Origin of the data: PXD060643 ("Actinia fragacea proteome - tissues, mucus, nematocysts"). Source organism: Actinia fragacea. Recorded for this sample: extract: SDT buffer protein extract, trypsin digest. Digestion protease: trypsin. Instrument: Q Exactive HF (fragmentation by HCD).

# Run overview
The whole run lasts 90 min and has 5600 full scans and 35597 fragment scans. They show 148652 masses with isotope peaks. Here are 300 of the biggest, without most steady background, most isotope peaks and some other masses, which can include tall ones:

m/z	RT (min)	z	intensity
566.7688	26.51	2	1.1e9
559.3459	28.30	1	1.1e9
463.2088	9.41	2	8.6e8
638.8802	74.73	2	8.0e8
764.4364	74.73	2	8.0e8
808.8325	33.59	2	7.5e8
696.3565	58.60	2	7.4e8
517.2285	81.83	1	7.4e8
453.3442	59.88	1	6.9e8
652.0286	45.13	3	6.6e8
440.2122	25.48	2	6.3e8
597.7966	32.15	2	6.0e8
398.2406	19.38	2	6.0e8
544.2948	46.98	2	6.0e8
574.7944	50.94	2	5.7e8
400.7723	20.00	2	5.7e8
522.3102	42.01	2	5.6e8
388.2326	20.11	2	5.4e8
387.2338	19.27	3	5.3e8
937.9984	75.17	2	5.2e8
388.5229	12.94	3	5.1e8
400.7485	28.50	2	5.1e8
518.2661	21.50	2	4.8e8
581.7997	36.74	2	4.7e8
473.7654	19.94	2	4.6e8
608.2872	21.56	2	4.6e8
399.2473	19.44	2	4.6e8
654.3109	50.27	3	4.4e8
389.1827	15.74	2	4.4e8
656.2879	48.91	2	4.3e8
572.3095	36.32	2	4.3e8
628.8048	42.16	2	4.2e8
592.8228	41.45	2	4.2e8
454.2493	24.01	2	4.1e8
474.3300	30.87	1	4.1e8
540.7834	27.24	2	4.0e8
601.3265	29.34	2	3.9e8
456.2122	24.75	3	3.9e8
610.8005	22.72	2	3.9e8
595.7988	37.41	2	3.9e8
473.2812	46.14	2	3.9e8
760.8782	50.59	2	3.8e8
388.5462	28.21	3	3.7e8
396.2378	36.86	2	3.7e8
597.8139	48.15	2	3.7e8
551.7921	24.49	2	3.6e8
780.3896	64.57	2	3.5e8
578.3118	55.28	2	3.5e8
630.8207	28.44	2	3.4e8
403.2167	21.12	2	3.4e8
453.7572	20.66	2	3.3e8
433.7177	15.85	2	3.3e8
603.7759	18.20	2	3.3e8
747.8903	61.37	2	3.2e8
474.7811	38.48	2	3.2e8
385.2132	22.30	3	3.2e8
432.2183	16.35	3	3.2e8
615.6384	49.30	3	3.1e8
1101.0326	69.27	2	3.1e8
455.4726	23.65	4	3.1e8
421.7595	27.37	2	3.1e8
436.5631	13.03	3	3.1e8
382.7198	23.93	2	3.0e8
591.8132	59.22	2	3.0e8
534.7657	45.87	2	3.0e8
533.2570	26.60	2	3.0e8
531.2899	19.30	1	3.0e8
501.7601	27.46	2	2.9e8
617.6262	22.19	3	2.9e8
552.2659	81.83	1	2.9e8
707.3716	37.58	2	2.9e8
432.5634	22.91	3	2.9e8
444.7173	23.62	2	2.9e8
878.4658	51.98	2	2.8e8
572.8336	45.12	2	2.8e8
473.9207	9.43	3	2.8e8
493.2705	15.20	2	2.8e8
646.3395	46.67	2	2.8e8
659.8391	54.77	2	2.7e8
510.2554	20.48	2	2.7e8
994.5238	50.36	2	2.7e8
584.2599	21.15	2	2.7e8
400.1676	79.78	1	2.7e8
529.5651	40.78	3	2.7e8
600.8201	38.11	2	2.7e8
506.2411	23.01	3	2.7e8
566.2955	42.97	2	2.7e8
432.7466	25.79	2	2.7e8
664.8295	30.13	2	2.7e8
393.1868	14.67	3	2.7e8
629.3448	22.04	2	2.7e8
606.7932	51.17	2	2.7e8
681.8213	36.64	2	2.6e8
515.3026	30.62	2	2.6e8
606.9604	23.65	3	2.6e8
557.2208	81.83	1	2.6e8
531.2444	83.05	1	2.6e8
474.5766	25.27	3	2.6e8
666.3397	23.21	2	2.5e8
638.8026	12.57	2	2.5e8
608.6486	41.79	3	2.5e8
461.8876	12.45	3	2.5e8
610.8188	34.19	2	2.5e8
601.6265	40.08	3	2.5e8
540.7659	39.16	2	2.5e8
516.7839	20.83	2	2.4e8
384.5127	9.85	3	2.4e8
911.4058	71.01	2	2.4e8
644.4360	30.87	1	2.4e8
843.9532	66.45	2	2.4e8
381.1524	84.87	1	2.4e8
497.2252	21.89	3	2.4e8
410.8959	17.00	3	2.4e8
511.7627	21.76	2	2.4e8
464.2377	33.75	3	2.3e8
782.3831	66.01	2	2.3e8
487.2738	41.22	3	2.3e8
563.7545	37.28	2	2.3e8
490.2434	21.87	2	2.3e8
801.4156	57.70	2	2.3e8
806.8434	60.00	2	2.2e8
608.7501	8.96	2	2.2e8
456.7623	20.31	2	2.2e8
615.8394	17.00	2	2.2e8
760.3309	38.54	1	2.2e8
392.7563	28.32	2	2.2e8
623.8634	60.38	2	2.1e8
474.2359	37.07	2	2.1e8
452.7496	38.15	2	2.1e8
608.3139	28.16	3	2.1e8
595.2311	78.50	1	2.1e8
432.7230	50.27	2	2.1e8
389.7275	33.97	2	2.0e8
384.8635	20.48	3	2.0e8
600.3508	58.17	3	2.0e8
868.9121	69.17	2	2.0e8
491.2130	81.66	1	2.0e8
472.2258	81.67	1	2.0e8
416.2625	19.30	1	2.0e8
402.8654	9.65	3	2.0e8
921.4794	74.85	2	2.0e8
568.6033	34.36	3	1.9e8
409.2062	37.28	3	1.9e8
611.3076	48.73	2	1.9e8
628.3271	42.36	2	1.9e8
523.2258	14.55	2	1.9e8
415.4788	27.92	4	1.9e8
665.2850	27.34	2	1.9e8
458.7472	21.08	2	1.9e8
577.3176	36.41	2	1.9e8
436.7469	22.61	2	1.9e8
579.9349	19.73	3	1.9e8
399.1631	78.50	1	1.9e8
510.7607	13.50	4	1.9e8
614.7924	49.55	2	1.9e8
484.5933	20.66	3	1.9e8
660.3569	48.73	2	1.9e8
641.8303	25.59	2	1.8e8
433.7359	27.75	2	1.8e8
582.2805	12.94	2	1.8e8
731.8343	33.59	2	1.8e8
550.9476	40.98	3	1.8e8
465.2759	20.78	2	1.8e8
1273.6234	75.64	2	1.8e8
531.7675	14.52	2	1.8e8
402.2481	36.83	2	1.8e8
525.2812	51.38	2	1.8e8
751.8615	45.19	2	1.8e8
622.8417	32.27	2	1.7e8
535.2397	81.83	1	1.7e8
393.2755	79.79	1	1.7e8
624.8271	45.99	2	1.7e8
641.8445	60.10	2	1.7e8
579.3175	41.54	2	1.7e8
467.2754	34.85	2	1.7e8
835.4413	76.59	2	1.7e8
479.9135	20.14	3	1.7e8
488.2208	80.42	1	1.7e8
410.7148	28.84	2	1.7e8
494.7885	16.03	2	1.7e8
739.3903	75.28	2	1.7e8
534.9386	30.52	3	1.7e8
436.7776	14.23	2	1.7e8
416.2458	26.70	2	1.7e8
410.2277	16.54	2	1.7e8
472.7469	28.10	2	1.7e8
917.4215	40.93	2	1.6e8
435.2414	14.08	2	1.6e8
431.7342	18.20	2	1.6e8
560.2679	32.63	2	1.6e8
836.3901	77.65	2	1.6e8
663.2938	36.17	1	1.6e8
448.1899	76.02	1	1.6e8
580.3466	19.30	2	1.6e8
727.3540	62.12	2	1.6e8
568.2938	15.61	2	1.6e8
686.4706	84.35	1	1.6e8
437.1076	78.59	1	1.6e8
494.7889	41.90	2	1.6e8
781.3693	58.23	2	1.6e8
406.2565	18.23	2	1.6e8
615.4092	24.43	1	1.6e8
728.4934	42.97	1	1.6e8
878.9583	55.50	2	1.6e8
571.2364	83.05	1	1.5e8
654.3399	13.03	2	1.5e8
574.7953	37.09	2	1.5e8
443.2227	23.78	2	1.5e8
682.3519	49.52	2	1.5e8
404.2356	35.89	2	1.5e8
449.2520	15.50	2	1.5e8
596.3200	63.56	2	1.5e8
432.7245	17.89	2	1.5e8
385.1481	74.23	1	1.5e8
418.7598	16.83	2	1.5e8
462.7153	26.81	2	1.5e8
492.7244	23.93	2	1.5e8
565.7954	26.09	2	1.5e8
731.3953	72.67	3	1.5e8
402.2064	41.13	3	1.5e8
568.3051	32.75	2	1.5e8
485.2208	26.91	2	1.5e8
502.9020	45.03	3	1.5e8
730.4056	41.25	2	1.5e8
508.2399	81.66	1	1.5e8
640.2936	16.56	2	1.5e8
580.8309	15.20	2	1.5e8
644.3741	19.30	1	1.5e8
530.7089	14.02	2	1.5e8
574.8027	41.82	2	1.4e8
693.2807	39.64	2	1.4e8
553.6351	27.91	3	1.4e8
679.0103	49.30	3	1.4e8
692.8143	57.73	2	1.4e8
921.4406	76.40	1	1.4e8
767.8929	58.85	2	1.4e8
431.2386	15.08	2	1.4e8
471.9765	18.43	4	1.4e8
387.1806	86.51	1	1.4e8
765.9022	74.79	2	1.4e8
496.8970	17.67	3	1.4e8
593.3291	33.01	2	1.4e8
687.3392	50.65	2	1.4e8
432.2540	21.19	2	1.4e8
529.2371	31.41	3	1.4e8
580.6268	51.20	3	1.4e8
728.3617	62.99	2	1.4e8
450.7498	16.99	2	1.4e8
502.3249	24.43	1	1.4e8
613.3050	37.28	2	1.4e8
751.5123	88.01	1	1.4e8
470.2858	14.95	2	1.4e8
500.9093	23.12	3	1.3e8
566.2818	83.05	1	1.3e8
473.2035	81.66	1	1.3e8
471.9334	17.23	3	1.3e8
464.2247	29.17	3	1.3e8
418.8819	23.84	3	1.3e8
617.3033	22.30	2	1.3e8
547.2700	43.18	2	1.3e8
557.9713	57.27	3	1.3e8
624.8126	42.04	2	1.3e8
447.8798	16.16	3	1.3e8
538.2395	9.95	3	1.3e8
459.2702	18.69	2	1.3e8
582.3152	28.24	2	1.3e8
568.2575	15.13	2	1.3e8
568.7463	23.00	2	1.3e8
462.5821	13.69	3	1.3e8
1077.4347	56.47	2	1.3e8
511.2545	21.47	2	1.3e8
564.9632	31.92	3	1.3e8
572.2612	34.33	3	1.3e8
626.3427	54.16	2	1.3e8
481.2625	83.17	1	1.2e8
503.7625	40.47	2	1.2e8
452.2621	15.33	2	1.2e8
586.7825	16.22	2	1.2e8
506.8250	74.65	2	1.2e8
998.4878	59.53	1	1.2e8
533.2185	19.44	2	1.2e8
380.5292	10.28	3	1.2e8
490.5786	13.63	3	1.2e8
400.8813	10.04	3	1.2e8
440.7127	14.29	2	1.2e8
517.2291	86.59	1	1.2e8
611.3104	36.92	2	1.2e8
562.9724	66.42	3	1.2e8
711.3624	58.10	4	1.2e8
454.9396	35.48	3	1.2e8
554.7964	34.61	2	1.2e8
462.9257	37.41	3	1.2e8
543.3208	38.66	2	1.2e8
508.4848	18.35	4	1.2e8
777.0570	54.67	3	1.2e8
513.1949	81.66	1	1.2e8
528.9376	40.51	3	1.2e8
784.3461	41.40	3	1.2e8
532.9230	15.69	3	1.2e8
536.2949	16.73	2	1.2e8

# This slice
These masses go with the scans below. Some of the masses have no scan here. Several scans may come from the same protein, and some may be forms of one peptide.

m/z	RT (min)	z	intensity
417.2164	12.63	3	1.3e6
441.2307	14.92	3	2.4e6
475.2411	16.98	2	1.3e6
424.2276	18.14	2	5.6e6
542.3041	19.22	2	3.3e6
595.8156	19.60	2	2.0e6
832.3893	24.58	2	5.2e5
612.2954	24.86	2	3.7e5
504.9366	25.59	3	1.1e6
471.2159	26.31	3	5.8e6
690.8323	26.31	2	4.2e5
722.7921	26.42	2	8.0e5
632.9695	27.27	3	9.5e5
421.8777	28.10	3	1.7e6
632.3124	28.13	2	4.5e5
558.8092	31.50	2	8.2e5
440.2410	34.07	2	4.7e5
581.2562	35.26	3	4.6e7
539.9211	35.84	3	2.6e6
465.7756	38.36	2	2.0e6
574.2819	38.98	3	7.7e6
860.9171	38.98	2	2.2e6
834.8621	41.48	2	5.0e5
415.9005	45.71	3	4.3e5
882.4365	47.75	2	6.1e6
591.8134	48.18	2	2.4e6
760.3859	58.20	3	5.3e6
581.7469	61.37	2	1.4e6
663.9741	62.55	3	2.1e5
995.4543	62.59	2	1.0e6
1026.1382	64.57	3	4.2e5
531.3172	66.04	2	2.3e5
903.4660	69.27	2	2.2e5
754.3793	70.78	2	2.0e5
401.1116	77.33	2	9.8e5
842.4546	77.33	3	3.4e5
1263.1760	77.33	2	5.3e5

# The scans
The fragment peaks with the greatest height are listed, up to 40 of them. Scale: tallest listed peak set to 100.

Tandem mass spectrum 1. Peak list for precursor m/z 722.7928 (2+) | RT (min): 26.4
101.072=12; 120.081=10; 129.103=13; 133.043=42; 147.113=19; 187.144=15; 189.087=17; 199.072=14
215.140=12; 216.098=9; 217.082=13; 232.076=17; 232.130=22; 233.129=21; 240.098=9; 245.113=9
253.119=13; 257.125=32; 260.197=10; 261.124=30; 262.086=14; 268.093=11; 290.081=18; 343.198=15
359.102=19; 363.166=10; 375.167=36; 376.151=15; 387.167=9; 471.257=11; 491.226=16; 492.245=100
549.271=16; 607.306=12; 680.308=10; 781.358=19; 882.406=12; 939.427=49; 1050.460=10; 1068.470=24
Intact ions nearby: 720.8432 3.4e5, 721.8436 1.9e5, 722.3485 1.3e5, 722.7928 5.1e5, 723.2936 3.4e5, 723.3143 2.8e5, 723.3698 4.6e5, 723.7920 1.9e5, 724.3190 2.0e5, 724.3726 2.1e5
Identified fragments:
147.11 → y1
260.20 → y2
549.27 → y4
680.31 → y5
781.36 → y6
882.41 → y7
939.43 → y8
1068.47 → y9
217.08 → b2
129.10 → y1-H2O
1050.46 → y9-H2O
199.07 → b2-H2O
359.10 → b3-H2O
189.09 → a2
133.04 → immonium C(cam)
Peptide call: DTC(+57.02)EGTTMC(+57.02)EIK, probability 0.99

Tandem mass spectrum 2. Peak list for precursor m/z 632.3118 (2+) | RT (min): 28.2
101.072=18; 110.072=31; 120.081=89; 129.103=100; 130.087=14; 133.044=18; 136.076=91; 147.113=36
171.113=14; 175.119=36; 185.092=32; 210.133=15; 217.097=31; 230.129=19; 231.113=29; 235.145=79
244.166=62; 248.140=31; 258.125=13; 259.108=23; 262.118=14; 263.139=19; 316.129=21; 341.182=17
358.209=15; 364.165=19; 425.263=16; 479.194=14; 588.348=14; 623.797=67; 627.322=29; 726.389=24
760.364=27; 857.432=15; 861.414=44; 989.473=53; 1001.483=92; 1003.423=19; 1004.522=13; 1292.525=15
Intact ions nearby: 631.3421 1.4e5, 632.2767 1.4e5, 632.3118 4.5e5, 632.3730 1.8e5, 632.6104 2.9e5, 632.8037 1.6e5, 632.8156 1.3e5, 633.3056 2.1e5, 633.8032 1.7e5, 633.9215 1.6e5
Identified fragments:
175.12 → y1
425.26 → y3
627.32 → y5
726.39 → y6
857.43 → y7
1001.48 → y9
263.14 → b2
235.15 → a2
623.80 → p-NH3^2
110.07 → immonium H
136.08 → immonium Y
Peptide call: YVGSMVSDLHR, probability 0.99

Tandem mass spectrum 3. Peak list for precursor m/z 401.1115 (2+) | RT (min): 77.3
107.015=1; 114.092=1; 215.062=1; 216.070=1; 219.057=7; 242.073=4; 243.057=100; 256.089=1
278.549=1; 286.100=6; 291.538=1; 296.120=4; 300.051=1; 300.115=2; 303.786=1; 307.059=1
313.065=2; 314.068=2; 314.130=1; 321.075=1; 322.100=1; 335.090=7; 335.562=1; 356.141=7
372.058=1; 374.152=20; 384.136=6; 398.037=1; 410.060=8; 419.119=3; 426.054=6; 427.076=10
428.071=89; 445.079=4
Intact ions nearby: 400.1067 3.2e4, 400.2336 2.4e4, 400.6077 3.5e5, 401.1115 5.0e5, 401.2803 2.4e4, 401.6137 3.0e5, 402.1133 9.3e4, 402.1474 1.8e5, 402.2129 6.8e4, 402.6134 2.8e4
Identified fragments: no ion series assigned
Peptide call: no confident match

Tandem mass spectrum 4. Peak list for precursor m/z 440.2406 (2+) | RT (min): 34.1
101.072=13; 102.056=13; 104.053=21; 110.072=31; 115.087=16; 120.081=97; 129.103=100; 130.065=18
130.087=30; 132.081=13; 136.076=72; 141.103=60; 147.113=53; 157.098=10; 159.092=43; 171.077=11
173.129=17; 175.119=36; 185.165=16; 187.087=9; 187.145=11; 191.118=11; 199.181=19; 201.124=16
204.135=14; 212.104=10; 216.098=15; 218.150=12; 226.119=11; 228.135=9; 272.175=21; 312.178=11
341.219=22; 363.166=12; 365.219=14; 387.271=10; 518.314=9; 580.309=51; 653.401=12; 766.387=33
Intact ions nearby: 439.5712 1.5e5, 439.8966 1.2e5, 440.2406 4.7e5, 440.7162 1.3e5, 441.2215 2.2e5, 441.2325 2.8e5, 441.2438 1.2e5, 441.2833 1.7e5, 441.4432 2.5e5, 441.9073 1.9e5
Identified fragments:
147.11 → y1
218.15 → y2
365.22 → y3
580.31 → y5
766.39 → y6
129.10 → y1-H2O
130.09 → y1-NH3
201.12 → y2-NH3
272.18 → a2
363.17 → TNF internal
120.08 → immonium F
159.09 → immonium W
Peptide call: IWTNFAK, probability 0.90

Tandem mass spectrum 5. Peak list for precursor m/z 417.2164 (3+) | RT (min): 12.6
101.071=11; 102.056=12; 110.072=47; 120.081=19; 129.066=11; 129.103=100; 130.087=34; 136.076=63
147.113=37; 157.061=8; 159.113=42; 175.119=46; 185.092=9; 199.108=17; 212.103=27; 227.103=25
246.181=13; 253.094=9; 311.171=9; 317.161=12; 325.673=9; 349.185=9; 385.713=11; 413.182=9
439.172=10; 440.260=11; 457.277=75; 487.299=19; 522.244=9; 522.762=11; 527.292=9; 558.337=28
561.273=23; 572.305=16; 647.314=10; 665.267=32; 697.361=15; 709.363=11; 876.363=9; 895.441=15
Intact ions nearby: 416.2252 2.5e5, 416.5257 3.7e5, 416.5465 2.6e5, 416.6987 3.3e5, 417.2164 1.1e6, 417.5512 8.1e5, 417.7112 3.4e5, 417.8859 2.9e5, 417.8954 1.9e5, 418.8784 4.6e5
Identified fragments:
147.11 → y1
246.18 → y2
457.28 → y4
572.31 → y5
709.36 → y6
895.44 → y7
561.27 → y9^2
129.10 → y1-H2O
130.09 → y1-NH3
311.17 → PNV internal
413.18 → PEW internal
439.17 → WHD internal
665.27 → PEWHD internal
102.06 → immonium E
110.07 → immonium H
Peptide call: KPEWHDPNVK, probability 0.99

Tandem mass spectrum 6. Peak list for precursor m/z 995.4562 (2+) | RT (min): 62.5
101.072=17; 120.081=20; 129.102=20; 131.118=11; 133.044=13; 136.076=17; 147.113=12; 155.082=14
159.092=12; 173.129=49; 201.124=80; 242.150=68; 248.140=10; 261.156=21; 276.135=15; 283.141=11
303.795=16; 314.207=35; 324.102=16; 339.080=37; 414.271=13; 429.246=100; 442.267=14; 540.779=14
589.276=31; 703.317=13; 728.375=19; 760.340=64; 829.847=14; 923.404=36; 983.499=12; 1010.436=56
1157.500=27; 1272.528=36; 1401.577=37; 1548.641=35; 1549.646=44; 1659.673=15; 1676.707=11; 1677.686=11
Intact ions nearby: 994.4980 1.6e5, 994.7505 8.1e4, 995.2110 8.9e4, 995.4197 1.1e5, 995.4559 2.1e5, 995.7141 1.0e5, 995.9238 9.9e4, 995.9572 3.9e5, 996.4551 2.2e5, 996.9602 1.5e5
Identified fragments:
147.11 → y1
261.16 → y2
429.25 → y4
589.28 → y5
703.32 → y6
760.34 → y7
923.40 → y8
1010.44 → y9
1157.50 → y10
1272.53 → y11
1401.58 → y12
1548.64 → y13
1676.71 → y14
201.12 → b2
314.21 → b3
442.27 → b4
129.10 → y1-H2O
1659.67 → y14-NH3
829.85 → y14-H2O^2
173.13 → a2
414.27 → a4
242.15 → IQ internal
248.14 → QF-CO internal
276.14 → QF internal
283.14 → PAN internal
101.07 → immonium Q
120.08 → immonium F
133.04 → immonium C(cam)
136.08 → immonium Y
1549.65 → y13 M+1
Peptide call: SLIQFEN(+0.98)FSYGNC(+57.02)PANK, probability 0.99

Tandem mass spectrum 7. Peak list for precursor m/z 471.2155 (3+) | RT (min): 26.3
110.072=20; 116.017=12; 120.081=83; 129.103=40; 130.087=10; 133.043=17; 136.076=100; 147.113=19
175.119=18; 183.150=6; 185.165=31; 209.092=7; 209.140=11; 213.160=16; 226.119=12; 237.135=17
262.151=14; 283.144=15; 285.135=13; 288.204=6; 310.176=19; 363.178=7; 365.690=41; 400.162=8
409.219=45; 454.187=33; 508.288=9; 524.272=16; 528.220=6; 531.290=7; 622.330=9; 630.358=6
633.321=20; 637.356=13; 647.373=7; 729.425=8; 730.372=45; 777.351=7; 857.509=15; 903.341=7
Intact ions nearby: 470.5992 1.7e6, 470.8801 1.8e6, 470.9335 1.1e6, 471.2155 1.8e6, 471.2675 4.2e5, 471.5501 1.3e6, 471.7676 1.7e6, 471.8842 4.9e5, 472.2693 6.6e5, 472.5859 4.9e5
Identified fragments:
147.11 → y1
310.18 → y2
524.27 → y4
637.36 → y5
285.14 → b2
400.16 → b3
528.22 → b4
129.10 → y1-H2O
130.09 → y1-NH3
110.07 → immonium H
120.08 → immonium F
133.04 → immonium C(cam)
136.08 → immonium Y
Peptide call: FHDQSC(+57.02)LDVYK, probability 0.99

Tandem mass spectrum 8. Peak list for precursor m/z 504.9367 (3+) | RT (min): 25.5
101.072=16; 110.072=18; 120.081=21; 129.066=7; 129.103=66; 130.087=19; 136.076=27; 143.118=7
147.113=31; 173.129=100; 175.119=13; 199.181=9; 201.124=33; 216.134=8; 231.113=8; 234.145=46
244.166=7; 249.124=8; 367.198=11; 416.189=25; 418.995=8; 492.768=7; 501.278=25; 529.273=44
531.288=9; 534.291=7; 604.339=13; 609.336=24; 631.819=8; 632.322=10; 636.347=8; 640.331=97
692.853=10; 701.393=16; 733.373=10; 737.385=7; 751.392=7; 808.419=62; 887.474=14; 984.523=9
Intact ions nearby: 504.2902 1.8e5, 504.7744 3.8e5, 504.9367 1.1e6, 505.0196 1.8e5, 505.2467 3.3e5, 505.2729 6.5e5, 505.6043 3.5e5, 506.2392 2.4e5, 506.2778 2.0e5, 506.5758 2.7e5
Identified fragments:
147.11 → y1
234.15 → y2
701.39 → y6
887.47 → y7
984.52 → y8
492.77 → y8^2
416.19 → b4
529.27 → b5
534.29 → b9^2
640.33 → b11^2
129.10 → y1-H2O
130.09 → y1-NH3
216.13 → y2-H2O
631.82 → b11-NH3^2
501.28 → a5
751.39 → PWVRPD internal
632.32 → b11-NH3^2 M+1
Peptide call: RDGSLPWVRPDSK, probability 0.99

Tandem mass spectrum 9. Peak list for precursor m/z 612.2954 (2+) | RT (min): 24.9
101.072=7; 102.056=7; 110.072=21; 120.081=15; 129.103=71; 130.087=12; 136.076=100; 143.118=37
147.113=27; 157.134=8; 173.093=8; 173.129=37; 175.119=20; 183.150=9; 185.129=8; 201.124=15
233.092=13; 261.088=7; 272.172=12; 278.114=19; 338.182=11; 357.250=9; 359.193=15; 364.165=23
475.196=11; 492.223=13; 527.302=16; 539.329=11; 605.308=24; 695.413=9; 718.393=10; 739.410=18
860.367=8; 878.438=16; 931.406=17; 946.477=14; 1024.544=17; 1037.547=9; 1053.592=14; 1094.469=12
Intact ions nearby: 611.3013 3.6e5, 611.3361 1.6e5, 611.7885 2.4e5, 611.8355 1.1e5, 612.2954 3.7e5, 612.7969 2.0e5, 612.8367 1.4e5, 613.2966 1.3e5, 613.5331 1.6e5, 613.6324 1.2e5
Identified fragments: no ion series assigned
Peptide call: unidentified

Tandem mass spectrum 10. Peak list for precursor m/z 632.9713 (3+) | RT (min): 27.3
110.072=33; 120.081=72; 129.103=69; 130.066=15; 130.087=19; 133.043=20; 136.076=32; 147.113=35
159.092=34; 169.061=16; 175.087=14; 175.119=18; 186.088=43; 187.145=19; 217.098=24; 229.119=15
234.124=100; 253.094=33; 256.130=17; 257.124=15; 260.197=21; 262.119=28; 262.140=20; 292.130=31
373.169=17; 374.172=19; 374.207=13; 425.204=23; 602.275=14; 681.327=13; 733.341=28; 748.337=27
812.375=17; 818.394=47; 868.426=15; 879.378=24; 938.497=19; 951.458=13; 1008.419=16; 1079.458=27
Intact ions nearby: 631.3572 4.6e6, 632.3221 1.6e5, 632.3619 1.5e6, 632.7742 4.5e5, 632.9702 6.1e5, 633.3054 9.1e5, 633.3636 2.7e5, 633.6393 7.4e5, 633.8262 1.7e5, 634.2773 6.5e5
Identified fragments:
147.11 → y1
262.14 → y2
425.20 → y3
938.50 → y8
733.34 → y12^2
262.12 → b2
129.10 → y1-H2O
130.09 → y1-NH3
234.12 → a2
110.07 → immonium H
120.08 → immonium F
133.04 → immonium C(cam)
136.08 → immonium Y
Peptide call: NFGLC(+57.02)TEHTGNLKYDK, probability 0.90

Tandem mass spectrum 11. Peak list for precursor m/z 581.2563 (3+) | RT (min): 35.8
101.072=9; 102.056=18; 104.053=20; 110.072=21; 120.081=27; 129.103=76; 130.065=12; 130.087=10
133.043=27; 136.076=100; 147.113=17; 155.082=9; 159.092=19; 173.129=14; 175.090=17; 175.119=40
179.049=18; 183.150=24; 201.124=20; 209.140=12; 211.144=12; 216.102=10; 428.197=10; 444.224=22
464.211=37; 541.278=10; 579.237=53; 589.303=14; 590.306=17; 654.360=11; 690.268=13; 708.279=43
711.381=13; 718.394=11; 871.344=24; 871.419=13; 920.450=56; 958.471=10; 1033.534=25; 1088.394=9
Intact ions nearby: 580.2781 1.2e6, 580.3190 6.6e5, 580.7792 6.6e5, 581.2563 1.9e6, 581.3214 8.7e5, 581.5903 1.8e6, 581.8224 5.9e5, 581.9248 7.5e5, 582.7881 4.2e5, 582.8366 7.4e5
Identified fragments: no ion series assigned
Peptide call: none found

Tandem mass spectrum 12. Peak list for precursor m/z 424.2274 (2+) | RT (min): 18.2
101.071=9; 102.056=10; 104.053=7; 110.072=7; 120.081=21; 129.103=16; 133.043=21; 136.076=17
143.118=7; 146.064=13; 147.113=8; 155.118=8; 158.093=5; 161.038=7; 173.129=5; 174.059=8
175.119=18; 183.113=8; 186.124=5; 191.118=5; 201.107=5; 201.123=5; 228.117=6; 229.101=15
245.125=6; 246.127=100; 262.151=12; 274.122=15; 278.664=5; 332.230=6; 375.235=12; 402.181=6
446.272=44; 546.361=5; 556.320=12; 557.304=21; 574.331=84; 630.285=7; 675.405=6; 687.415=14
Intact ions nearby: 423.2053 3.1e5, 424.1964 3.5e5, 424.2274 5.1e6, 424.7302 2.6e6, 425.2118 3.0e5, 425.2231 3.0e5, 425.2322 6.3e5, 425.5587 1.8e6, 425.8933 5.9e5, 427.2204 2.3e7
Identified fragments:
175.12 → y1
262.15 → y2
375.24 → y3
446.27 → y4
158.09 → y1-NH3
245.13 → y2-NH3
102.06 → a1
Peptide call: ERDALSR via the M+1 peak, probability 0.80

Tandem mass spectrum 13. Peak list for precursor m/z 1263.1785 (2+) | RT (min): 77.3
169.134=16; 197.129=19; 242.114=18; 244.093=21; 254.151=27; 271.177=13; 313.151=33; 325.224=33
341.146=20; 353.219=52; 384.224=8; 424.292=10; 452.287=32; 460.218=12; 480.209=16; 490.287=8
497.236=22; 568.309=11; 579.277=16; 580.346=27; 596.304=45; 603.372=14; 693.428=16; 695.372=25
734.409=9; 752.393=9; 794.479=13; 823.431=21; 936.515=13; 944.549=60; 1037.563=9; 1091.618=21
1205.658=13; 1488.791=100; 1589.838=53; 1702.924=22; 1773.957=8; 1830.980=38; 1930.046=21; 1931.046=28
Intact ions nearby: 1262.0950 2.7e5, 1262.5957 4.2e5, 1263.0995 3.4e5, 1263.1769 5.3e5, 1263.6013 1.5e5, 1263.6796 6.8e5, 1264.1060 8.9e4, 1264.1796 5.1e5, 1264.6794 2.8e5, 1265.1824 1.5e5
Identified fragments:
490.29 → y4
603.37 → y5
734.41 → y6
944.55 → y8
1091.62 → y9
1205.66 → y10
1488.79 → y12
1589.84 → y13
1702.92 → y14
1773.96 → y15
1830.98 → y16
1930.05 → y17
244.09 → b2
341.15 → b3
497.24 → b5
596.30 → b6
695.37 → b7
752.39 → b8
823.43 → b9
936.52 → b10
1037.56 → b11
480.21 → b5-NH3
579.28 → b6-NH3
313.15 → a3
568.31 → a6
169.13 → PV-CO internal
197.13 → PV internal
254.15 → PVG internal
353.22 → PVGV internal
452.29 → PVGVV internal
1931.05 → y17 M+1
Peptide call: NEPVGVVGAITPWNFPLMLETLK, probability 0.99

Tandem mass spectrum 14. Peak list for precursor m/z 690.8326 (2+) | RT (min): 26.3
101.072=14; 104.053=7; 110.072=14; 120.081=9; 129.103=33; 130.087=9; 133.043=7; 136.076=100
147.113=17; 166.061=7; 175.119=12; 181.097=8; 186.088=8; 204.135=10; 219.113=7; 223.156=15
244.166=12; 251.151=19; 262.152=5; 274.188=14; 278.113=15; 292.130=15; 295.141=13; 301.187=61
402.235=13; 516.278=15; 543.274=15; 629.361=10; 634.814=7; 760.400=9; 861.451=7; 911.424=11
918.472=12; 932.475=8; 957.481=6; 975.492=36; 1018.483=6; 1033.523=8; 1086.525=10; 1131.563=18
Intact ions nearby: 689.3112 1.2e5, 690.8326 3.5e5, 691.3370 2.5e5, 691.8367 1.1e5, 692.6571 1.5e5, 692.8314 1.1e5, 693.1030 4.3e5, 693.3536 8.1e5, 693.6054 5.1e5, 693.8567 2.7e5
Identified fragments:
147.11 → y1
204.14 → y2
301.19 → y3
402.24 → y4
516.28 → y5
629.36 → y6
760.40 → y7
861.45 → y8
918.47 → y9
975.49 → y10
278.11 → b3
129.10 → y1-H2O
130.09 → y1-NH3
957.48 → y10-H2O
1086.53 → y11-NH3
543.27 → y11-H2O^2
186.09 → QG internal
292.13 → YQ internal
101.07 → immonium Q
104.05 → immonium M
136.08 → immonium Y
Peptide call: GGYQGGTMINTPGK, probability 0.99

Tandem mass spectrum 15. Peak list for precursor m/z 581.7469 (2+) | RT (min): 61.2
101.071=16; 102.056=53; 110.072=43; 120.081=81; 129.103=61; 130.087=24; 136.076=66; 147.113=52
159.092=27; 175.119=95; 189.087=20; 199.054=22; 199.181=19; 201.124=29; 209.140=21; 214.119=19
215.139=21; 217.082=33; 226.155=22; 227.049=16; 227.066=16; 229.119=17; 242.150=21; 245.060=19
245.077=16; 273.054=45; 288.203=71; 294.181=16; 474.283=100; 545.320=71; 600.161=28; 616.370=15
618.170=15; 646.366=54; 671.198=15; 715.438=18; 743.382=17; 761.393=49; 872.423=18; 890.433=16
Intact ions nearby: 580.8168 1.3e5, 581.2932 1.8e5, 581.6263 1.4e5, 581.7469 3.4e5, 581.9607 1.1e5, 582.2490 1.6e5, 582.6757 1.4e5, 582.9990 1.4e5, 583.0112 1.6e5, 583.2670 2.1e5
Identified fragments:
175.12 → y1
288.20 → y2
474.28 → y3
545.32 → y4
646.37 → y5
761.39 → y6
890.43 → y7
273.05 → b2
618.17 → b5
743.38 → y6-H2O
872.42 → y7-H2O
600.16 → b5-H2O
671.20 → b6-H2O
245.06 → a2
189.09 → DT-CO internal
217.08 → DT internal
227.07 → ED-H2O internal
245.08 → ED internal
102.06 → immonium E
159.09 → immonium W
Peptide call: C(+39.99)EEDTAWLR, probability 0.75

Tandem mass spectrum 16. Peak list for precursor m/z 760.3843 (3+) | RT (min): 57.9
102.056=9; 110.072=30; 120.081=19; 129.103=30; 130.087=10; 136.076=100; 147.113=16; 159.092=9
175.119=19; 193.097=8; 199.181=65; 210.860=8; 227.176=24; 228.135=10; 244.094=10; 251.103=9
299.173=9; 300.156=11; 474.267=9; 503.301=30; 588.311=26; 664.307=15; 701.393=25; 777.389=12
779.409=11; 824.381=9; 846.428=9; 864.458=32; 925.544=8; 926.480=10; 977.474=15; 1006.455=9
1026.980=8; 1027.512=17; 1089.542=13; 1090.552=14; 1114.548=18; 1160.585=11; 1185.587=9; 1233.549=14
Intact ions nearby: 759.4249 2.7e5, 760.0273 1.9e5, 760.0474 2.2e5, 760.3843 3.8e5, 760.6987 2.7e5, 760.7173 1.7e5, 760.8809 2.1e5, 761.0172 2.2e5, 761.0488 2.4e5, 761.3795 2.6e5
Identified fragments:
147.11 → y1
503.30 → y4
779.41 → y6
926.48 → y7
1089.54 → y8
1160.59 → y9
227.18 → b2
129.10 → y1-H2O
130.09 → y1-NH3
199.18 → a2
244.09 → NE internal
251.10 → YS internal
102.06 → immonium E
120.08 → immonium F
136.08 → immonium Y
1090.55 → y8 M+1
Peptide call: LIYSVNEGNQAYFFEPMKK via the M+1 peak, probability 0.80

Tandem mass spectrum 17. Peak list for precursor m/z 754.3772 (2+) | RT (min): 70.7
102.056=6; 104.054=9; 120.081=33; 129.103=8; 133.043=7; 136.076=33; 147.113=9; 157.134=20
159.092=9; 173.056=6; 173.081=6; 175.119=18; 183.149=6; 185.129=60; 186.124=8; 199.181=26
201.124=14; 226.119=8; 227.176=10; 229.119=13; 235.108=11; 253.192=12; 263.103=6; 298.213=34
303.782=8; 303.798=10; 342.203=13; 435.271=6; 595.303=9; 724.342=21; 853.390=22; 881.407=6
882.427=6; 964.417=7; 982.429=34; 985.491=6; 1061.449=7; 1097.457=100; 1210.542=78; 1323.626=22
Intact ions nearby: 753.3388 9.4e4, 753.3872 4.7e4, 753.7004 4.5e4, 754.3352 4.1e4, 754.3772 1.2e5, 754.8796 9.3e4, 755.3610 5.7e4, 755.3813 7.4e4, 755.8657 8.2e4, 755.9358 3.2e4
Identified fragments:
175.12 → y1
435.27 → y3
595.30 → y4
724.34 → y5
853.39 → y6
982.43 → y7
1097.46 → y8
1210.54 → y9
1323.63 → y10
185.13 → b2
298.21 → b3
964.42 → y7-H2O
157.13 → a2
199.18 → IL-CO internal
201.12 → LD-CO internal
227.18 → IL internal
229.12 → LD internal
342.20 → ILD internal
102.06 → immonium E
120.08 → immonium F
133.04 → immonium C(cam)
Peptide call: LAILDEEEC(+57.02)LFR, probability 0.99

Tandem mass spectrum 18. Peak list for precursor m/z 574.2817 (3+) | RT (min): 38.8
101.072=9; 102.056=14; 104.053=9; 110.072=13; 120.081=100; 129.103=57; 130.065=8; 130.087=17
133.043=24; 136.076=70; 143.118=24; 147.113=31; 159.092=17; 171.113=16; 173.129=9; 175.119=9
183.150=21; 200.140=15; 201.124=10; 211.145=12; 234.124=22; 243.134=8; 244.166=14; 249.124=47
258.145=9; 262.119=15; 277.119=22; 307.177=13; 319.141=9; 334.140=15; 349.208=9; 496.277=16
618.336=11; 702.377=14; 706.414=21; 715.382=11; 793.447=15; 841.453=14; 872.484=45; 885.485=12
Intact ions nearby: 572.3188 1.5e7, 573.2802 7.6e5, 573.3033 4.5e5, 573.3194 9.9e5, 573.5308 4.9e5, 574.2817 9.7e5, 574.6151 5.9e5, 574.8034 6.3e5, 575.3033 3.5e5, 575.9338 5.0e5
Identified fragments:
147.11 → y1
349.21 → y3
496.28 → y4
706.41 → y6
793.45 → y7
129.10 → y1-H2O
130.09 → y1-NH3
277.12 → b4-NH3^2
120.08 → immonium F
133.04 → immonium C(cam)
136.08 → immonium Y
Peptide call: YDKYC(+57.02)PTSPLFTTK, probability 0.90

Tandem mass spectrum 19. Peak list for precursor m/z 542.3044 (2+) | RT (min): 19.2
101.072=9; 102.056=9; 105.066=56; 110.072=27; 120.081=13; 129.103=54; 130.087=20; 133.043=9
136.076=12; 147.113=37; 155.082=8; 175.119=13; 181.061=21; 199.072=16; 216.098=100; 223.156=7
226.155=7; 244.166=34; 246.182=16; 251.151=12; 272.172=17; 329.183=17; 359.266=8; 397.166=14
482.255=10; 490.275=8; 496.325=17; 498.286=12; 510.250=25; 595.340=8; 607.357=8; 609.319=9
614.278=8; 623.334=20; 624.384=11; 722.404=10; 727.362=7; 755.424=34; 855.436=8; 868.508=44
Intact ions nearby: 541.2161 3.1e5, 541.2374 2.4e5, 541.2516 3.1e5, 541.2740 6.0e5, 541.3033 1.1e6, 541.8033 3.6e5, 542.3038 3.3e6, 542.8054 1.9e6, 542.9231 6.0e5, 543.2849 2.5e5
Identified fragments:
147.11 → y1
246.18 → y2
359.27 → y3
496.33 → y4
624.38 → y5
755.42 → y6
868.51 → y7
216.10 → b2
329.18 → b3
129.10 → y1-H2O
130.09 → y1-NH3
607.36 → y5-NH3
490.28 → y8-NH3^2
199.07 → b2-NH3
223.16 → HI-CO internal
251.15 → HI internal
397.17 → MQH internal
510.25 → LMQH internal
101.07 → immonium Q
110.07 → immonium H
Peptide call: SQLMQHIVK, probability 0.99

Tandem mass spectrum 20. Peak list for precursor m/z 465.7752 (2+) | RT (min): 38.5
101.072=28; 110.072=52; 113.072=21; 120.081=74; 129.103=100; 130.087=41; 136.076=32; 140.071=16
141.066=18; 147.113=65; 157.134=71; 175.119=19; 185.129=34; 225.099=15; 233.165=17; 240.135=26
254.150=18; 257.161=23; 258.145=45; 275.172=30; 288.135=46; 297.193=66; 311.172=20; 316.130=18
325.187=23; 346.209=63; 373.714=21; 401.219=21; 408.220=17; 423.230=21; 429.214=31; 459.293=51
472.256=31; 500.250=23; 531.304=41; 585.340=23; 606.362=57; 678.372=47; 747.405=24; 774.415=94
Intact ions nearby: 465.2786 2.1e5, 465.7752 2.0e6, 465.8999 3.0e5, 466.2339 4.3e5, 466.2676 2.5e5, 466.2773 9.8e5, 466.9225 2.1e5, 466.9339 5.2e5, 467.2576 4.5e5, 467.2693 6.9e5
Identified fragments:
147.11 → y1
275.17 → y2
346.21 → y3
459.29 → y4
373.71 → y6^2
185.13 → b2
472.26 → b4
585.34 → b5
129.10 → y1-H2O
130.09 → y1-NH3
257.16 → y2-H2O
258.15 → y2-NH3
157.13 → a2
401.22 → LTW internal
101.07 → immonium Q
Peptide call: ALTWLAQK, probability 0.99

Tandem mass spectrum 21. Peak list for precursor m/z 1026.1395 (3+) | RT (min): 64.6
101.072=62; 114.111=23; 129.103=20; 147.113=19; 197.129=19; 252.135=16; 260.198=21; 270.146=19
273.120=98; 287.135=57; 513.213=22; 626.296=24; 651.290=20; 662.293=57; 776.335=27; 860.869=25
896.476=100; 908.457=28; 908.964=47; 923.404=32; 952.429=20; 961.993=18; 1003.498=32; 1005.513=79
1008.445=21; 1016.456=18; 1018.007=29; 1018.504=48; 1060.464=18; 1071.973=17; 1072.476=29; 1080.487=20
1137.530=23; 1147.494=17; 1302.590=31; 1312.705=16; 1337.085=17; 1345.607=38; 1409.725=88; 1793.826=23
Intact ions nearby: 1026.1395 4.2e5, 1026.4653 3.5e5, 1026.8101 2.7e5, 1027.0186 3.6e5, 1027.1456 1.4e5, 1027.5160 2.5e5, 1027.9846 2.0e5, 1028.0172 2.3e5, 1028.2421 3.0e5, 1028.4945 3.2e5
Identified fragments:
662.29 → y5
776.34 → y6
923.40 → y7
1060.46 → y8
1147.49 → y9
952.43 → y16^2
1016.46 → y17^2
1080.49 → y18^2
1345.61 → y23^2
273.12 → b3
1071.97 → y18-NH3^2
1337.09 → y23-NH3^2
101.07 → immonium Q
1072.48 → y18-NH3^2 M+1
Peptide call: SGQISSNELQQALTNGNWSHFNPETC(+57.02)R via the M+1 peak, probability 0.90

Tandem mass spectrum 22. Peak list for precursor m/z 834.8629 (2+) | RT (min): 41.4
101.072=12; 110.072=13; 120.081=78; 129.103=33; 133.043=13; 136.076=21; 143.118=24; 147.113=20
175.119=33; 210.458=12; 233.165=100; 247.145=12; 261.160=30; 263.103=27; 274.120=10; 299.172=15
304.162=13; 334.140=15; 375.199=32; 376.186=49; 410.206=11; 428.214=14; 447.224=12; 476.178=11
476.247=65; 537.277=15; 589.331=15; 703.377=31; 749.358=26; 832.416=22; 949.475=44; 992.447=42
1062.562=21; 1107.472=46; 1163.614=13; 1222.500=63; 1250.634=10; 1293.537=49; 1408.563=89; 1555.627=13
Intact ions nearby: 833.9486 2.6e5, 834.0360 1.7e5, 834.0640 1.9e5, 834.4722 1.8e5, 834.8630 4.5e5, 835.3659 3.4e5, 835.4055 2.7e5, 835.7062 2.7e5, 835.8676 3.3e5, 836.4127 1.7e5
Identified fragments:
175.12 → y1
304.16 → y2
375.20 → y3
476.25 → y4
589.33 → y5
703.38 → y6
832.42 → y7
992.45 → y8
1107.47 → y9
1222.50 → y10
1293.54 → y11
1408.56 → y12
1555.63 → y13
261.16 → b2
376.19 → b3
447.22 → b4
233.17 → a2
263.10 → FD internal
334.14 → FDA internal
120.08 → immonium F
133.04 → immonium C(cam)
Peptide call: IFDADDC(+57.02)ENITAER, probability 0.99

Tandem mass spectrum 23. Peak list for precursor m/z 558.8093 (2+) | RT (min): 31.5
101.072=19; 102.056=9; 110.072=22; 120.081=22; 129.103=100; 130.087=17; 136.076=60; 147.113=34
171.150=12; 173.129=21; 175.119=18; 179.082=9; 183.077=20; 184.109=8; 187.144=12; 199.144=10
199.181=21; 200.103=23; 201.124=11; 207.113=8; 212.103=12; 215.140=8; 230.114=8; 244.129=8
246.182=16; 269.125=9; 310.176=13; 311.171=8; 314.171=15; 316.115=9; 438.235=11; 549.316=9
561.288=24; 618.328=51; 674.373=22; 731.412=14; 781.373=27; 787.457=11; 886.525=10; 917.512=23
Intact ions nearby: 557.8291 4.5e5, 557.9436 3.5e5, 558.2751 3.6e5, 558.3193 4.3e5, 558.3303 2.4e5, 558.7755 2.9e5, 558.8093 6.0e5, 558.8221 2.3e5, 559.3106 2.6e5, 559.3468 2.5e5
Identified fragments:
147.11 → y1
618.33 → y5
731.41 → y6
917.51 → y8
200.10 → b2
129.10 → y1-H2O
130.09 → y1-NH3
183.08 → b2-NH3
269.13 → b3-H2O
101.07 → immonium Q
Peptide call: AQSVIPC(+57.02)TIK, probability 0.90

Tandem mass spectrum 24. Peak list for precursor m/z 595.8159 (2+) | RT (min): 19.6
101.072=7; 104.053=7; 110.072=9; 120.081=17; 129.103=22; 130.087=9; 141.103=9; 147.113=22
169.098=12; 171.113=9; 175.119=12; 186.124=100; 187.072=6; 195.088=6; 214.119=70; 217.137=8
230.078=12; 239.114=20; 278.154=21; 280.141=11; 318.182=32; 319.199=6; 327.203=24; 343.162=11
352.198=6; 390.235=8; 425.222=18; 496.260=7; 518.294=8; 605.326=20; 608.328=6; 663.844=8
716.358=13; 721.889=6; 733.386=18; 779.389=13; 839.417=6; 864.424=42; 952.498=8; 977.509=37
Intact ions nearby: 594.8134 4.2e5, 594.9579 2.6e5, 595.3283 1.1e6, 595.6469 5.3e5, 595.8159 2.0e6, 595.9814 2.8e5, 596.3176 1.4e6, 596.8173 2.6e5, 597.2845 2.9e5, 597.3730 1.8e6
Identified fragments:
147.11 → y1
319.20 → y3
390.24 → y4
518.29 → y6
605.33 → y7
733.39 → y8
864.42 → y9
977.51 → y10
214.12 → b2
327.20 → b3
129.10 → y1-H2O
130.09 → y1-NH3
716.36 → y8-NH3
186.12 → a2
101.07 → immonium Q
104.05 → immonium M
Peptide call: NVIMQSGAATAK, probability 0.99

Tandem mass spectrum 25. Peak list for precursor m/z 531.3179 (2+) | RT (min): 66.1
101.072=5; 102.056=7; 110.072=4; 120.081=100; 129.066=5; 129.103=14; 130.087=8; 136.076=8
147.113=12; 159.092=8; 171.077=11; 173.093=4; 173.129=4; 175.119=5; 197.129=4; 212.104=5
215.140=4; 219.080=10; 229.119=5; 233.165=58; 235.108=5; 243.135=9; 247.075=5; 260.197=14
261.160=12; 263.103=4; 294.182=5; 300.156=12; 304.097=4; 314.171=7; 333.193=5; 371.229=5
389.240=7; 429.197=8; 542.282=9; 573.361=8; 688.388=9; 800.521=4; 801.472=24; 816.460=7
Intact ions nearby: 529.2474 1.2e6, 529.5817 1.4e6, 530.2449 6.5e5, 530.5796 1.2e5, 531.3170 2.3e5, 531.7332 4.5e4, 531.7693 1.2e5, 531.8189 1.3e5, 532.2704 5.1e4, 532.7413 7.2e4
Identified fragments:
147.11 → y1
260.20 → y2
389.24 → y3
573.36 → y5
688.39 → y6
801.47 → y7
261.16 → b2
129.10 → y1-H2O
130.09 → y1-NH3
371.23 → y3-H2O
233.17 → a2
215.14 → IE-CO internal
229.12 → LD internal
243.14 → IE internal
300.16 → LDA internal
314.17 → AIE internal
429.20 → DAIE internal
102.06 → immonium E
120.08 → immonium F
Peptide call: FILDAIEIK, probability 0.95

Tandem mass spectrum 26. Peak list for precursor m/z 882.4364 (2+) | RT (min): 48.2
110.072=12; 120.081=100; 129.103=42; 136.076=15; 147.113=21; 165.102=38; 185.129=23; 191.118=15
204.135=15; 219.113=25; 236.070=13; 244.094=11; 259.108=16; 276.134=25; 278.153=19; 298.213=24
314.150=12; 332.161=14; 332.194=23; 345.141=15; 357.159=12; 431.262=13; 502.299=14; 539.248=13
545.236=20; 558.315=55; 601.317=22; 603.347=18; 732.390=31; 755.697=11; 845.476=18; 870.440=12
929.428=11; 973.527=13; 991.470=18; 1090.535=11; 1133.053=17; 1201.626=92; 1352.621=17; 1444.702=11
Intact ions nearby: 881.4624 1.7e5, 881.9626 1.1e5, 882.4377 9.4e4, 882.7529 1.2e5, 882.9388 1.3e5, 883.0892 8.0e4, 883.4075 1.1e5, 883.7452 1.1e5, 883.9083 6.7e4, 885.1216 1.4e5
Identified fragments: no ion series assigned
Peptide call: unknown

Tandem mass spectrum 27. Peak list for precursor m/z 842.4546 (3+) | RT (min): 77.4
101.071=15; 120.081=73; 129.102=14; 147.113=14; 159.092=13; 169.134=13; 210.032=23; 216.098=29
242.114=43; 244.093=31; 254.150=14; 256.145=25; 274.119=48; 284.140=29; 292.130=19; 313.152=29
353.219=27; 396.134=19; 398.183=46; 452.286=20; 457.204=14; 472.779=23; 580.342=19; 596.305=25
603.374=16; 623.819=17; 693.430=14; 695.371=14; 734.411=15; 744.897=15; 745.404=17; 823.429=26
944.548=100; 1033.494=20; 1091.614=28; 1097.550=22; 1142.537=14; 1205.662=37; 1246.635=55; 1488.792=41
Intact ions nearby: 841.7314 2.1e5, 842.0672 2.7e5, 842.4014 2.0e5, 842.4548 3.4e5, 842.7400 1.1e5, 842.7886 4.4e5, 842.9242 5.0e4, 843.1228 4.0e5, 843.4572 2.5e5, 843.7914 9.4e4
Same neutral mass as scan 13, at another charge and at about the same time. Shared peaks include scan 13's b7, b9, y5, y6, y8, y9, y10 and y12.
Identified fragments:
147.11 → y1
603.37 → y5
734.41 → y6
944.55 → y8
472.78 → y8^2
1091.61 → y9
1205.66 → y10
1488.79 → y12
744.90 → y12^2
244.09 → b2
596.31 → b6
695.37 → b7
823.43 → b9
129.10 → y1-H2O
216.10 → a2
313.15 → a3
254.15 → PVG internal
256.15 → PW-CO internal
284.14 → PW internal
353.22 → PVGV internal
398.18 → PWN internal
452.29 → PVGVV internal
120.08 → immonium F
159.09 → immonium W
745.40 → y12^2 M+1
Peptide call: NEPVGVVGAITPWNFPLMLETLK, probability 0.99

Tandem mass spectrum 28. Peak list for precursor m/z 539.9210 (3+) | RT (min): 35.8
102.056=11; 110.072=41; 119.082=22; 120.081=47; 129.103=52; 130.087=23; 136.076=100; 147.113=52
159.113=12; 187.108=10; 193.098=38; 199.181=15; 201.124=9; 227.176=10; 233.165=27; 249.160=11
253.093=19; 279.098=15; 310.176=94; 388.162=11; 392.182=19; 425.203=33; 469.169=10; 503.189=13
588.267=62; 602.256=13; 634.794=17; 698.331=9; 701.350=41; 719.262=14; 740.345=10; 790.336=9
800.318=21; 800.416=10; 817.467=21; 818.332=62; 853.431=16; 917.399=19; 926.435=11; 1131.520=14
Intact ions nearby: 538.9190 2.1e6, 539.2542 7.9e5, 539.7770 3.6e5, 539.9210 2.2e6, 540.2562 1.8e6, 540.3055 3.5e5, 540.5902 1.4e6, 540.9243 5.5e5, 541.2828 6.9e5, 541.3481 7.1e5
Identified fragments:
147.11 → y1
310.18 → y2
425.20 → y3
588.27 → y4
701.35 → y5
800.42 → y6
1131.52 → y9
634.79 → y10^2
187.11 → b2
602.26 → b5
818.33 → b7
917.40 → b8
129.10 → y1-H2O
130.09 → y1-NH3
800.32 → b7-H2O
159.11 → a2
790.34 → a7
253.09 → HD internal
279.10 → YD internal
388.16 → SYH internal
392.18 → LYD internal
469.17 → HDSE internal
503.19 → SYHD internal
102.06 → immonium E
110.07 → immonium H
136.08 → immonium Y
Peptide call: VSYHDSEVLYDYK, probability 0.75

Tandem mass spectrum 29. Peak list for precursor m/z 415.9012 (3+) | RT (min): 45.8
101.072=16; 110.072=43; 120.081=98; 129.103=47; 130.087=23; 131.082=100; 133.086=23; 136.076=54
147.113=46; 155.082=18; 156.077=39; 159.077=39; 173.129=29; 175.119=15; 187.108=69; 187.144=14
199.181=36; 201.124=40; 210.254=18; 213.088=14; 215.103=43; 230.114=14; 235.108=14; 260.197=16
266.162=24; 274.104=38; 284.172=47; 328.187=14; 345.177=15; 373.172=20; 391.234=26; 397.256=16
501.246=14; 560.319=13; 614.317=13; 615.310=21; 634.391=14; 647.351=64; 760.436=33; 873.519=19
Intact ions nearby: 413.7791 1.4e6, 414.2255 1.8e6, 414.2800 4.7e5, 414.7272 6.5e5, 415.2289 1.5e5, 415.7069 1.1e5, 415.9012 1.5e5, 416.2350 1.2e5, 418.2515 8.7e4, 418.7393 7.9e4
Identified fragments:
147.11 → y1
284.17 → y2
397.26 → y3
560.32 → y4
647.35 → y5
760.44 → y6
873.52 → y7
159.08 → b2
274.10 → b3
373.17 → b4
129.10 → y1-H2O
130.09 → y1-NH3
266.16 → y2-H2O
131.08 → a2
345.18 → a4
173.13 → IS-CO internal
187.11 → DV-CO internal
201.12 → IS internal
215.10 → DV internal
328.19 → DVL internal
501.25 → SYLH internal
110.07 → immonium H
136.08 → immonium Y
Peptide call: SADVLISYLHK, probability 0.99

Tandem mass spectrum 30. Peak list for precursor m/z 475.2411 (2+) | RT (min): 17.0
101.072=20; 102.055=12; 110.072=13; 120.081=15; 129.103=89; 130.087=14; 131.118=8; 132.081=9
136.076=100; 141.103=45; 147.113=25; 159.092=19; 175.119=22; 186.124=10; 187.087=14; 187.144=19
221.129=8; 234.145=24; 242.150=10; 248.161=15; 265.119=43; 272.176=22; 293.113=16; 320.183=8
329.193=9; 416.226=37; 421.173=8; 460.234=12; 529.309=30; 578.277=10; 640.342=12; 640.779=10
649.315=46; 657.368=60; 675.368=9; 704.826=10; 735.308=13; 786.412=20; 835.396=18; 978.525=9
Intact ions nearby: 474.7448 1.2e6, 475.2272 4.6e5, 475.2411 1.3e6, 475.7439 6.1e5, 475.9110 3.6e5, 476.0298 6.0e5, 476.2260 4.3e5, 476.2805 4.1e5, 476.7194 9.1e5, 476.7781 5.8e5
Identified fragments:
175.12 → y1
329.19 → y3
416.23 → y4
529.31 → y5
657.37 → y6
786.41 → y7
293.11 → b2
421.17 → b3
640.34 → y6-NH3
320.18 → y6-H2O^2
265.12 → a2
242.15 → QL internal
101.07 → immonium Q
102.06 → immonium E
136.08 → immonium Y
Peptide call: YEQLSGPR, probability 0.99

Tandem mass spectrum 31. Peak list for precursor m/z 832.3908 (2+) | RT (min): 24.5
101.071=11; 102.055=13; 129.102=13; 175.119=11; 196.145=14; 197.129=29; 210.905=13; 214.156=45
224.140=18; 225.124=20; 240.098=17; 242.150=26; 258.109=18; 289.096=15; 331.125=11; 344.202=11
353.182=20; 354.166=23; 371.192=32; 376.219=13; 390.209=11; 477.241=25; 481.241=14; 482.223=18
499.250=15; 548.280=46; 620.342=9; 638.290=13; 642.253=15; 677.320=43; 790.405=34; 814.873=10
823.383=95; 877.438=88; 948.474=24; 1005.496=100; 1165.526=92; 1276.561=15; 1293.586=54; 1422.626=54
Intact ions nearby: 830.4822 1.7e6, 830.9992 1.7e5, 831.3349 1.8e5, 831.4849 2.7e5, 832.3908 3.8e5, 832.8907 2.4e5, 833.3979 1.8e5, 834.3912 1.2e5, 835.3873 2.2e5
Identified fragments:
175.12 → y1
390.21 → y3
477.24 → y4
548.28 → y5
677.32 → y6
790.41 → y7
877.44 → y8
948.47 → y9
1005.50 → y10
1165.53 → y11
1293.59 → y12
1422.63 → y13
242.15 → b2
371.19 → b3
499.25 → b4
1276.56 → y12-NH3
638.29 → y12-H2O^2
224.14 → b2-H2O
225.12 → b2-NH3
353.18 → b3-H2O
354.17 → b3-NH3
481.24 → b4-H2O
482.22 → b4-NH3
642.25 → b5-NH3
101.07 → a1
214.16 → a2
823.38 → p-H2O^2
240.10 → EQ-H2O internal
258.11 → EQ internal
289.10 → QC(+57.02) internal
102.06 → immonium E
Peptide call: QLEQC(+57.02)GASLEASNTR, probability 0.99

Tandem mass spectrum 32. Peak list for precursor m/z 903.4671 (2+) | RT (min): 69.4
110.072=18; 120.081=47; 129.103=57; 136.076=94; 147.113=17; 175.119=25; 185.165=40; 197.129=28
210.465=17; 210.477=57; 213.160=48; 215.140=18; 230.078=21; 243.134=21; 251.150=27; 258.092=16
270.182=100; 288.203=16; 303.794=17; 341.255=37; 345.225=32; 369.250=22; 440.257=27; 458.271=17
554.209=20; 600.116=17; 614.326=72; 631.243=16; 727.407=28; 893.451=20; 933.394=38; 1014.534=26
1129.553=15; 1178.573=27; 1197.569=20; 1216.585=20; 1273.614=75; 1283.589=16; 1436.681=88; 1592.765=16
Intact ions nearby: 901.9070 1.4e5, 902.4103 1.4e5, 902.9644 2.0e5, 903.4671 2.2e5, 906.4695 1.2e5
Identified fragments:
175.12 → y1
288.20 → y2
345.23 → y3
614.33 → y6
727.41 → y7
1014.53 → y9
1129.55 → y10
1216.59 → y11
1273.61 → y12
1436.68 → y13
1592.77 → y15
213.16 → b2
270.18 → b3
369.25 → b4
185.17 → a2
341.26 → a4
136.08 → immonium Y
Peptide call: VLGVYGSDTWLGPDGIR via the M+1 peak, probability 0.99

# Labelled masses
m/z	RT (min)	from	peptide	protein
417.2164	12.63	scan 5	KPEWHDPNVK	S-adenosylmethionine synthase (A0A6P8IT12)
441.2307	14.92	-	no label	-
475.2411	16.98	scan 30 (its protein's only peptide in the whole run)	YEQLSGPR	Uncharacterized protein LOC116308360 (A0A6P8JDU1) (rests on one peptide)
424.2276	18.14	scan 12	ERDALSR via the M+1 peak (uncertain)	-
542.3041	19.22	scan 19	SQLMQHIVK	S-adenosylmethionine synthase (A0A6P8IT12)
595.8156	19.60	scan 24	NVIMQSGAATAK	Carboxylic ester hydrolase (A0A6P8H4V4)
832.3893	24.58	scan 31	QLEQC(+57.02)GASLEASNTR	Cytochrome b-c1 complex subunit 2, mitochondrial-like (A0A6P8I9F6)
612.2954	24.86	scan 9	no label	-
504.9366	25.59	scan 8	RDGSLPWVRPDSK	S-adenosylmethionine synthase (A0A6P8IT12)
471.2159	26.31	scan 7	FHDQSC(+57.02)LDVYK	Complement C1q subcomponent subunit B-like isoform X1 (A0A6P8IDG2)
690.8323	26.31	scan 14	GGYQGGTMINTPGK	Replication protein A 32 kDa subunit-like (A0A6P8ISI1)
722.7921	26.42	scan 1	DTC(+57.02)EGTTMC(+57.02)EIK	Complement C1q subcomponent subunit B-like isoform X1 (A0A6P8IDG2)
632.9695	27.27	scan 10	NFGLC(+57.02)TEHTGNLKYDK	Complement C1q subcomponent subunit B-like isoform X1 (A0A6P8IDG2)
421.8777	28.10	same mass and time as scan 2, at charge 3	YVGSMVSDLHR	Fructose-1,6-bisphosphatase isozyme 2 (A0A6P8I5E0)
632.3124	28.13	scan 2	YVGSMVSDLHR	Fructose-1,6-bisphosphatase isozyme 2 (A0A6P8I5E0)
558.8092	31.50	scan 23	AQSVIPC(+57.02)TIK	Replication protein A 32 kDa subunit-like (A0A6P8ISI1)
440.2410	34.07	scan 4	IWTNFAK	Carboxylic ester hydrolase (A0A6P8H4V4)
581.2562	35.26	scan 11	no label	-
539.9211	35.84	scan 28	VSYHDSEVLYDYK (uncertain)	-
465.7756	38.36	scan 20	ALTWLAQK	A2M of Bos taurus, a contaminant
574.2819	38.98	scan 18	YDKYC(+57.02)PTSPLFTTK	Complement C1q subcomponent subunit B-like isoform X1 (A0A6P8IDG2)
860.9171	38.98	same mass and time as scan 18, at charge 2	YDKYC(+57.02)PTSPLFTTK	Complement C1q subcomponent subunit B-like isoform X1 (A0A6P8IDG2)
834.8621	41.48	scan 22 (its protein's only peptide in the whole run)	IFDADDC(+57.02)ENITAER	Uncharacterized protein DDB_G0284459-like (A0A6P8IAY2) (rests on one peptide)
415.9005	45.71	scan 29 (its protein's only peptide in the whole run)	SADVLISYLHK	Calsequestrin (A0A6P8I4Q8) (rests on one peptide)
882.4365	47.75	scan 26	no label	-
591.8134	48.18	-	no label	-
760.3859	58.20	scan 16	LIYSVNEGNQAYFFEPMKK via the M+1 peak (uncertain)	Fructose-1,6-bisphosphatase isozyme 2 (A0A6P8I5E0), if the peptide is right
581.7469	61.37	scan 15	C(+39.99)EEDTAWLR (uncertain)	Complement C1q subcomponent subunit B-like isoform X1 (A0A6P8IDG2), if the peptide is right
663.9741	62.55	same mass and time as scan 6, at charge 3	SLIQFEN(+0.98)FSYGNC(+57.02)PANK	Uncharacterized protein LOC116295241 (A0A6P8I1W5)
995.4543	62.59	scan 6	SLIQFEN(+0.98)FSYGNC(+57.02)PANK	Uncharacterized protein LOC116295241 (A0A6P8I1W5)
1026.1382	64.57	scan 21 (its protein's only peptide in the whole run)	SGQISSNELQQALTNGNWSHFNPETC(+57.02)R via the M+1 peak	Programmed cell death protein 6-like (A0A6P8HE77) (rests on one peptide)
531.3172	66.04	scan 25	FILDAIEIK	DnaJ homolog subfamily C member 10 (A0A6P8HAE7)
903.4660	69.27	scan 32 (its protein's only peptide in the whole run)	VLGVYGSDTWLGPDGIR via the M+1 peak	Uncharacterized protein LOC116298081 (A0A6P8IAN1) (rests on one peptide)
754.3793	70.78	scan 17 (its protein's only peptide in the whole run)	LAILDEEEC(+57.02)LFR	Pleckstrin homology domain-containing family A member 1-like isoform X1 (A0A6P8IVJ5) (rests on one peptide)
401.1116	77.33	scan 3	no label	-
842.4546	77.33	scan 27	NEPVGVVGAITPWNFPLMLETLK	Retinal dehydrogenase 1-like (A0A6P8HH62)
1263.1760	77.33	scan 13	NEPVGVVGAITPWNFPLMLETLK	Retinal dehydrogenase 1-like (A0A6P8HH62)

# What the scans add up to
- Scans 1, 7, 10 and 18: 4 peptides of Complement C1q subcomponent subunit B-like isoform X1 (LOC116299674, A0A6P8IDG2, Actinia tenebrosa). These scans cover residues 177-203, 206-217 and 223-233 of its 263 residues. Scan 15 may belong here too.
- Scans 4 and 24: 2 peptides of Carboxylic ester hydrolase (LOC116288694, A0A6P8H4V4, Actinia tenebrosa). These scans cover residues 222-233 and 472-478 of its 569 residues.
- Scans 5, 8 and 19: 3 peptides of S-adenosylmethionine synthase (LOC116303935, A0A6P8IT12, Actinia tenebrosa). These scans cover residues 182-194, 233-241 and 410-419 of its 426 residues.
- Scans 14 and 23: 2 peptides of Replication protein A 32 kDa subunit-like (LOC116303746, A0A6P8ISI1, Actinia tenebrosa). These scans cover residues 48-57 and 201-214 of its 292 residues.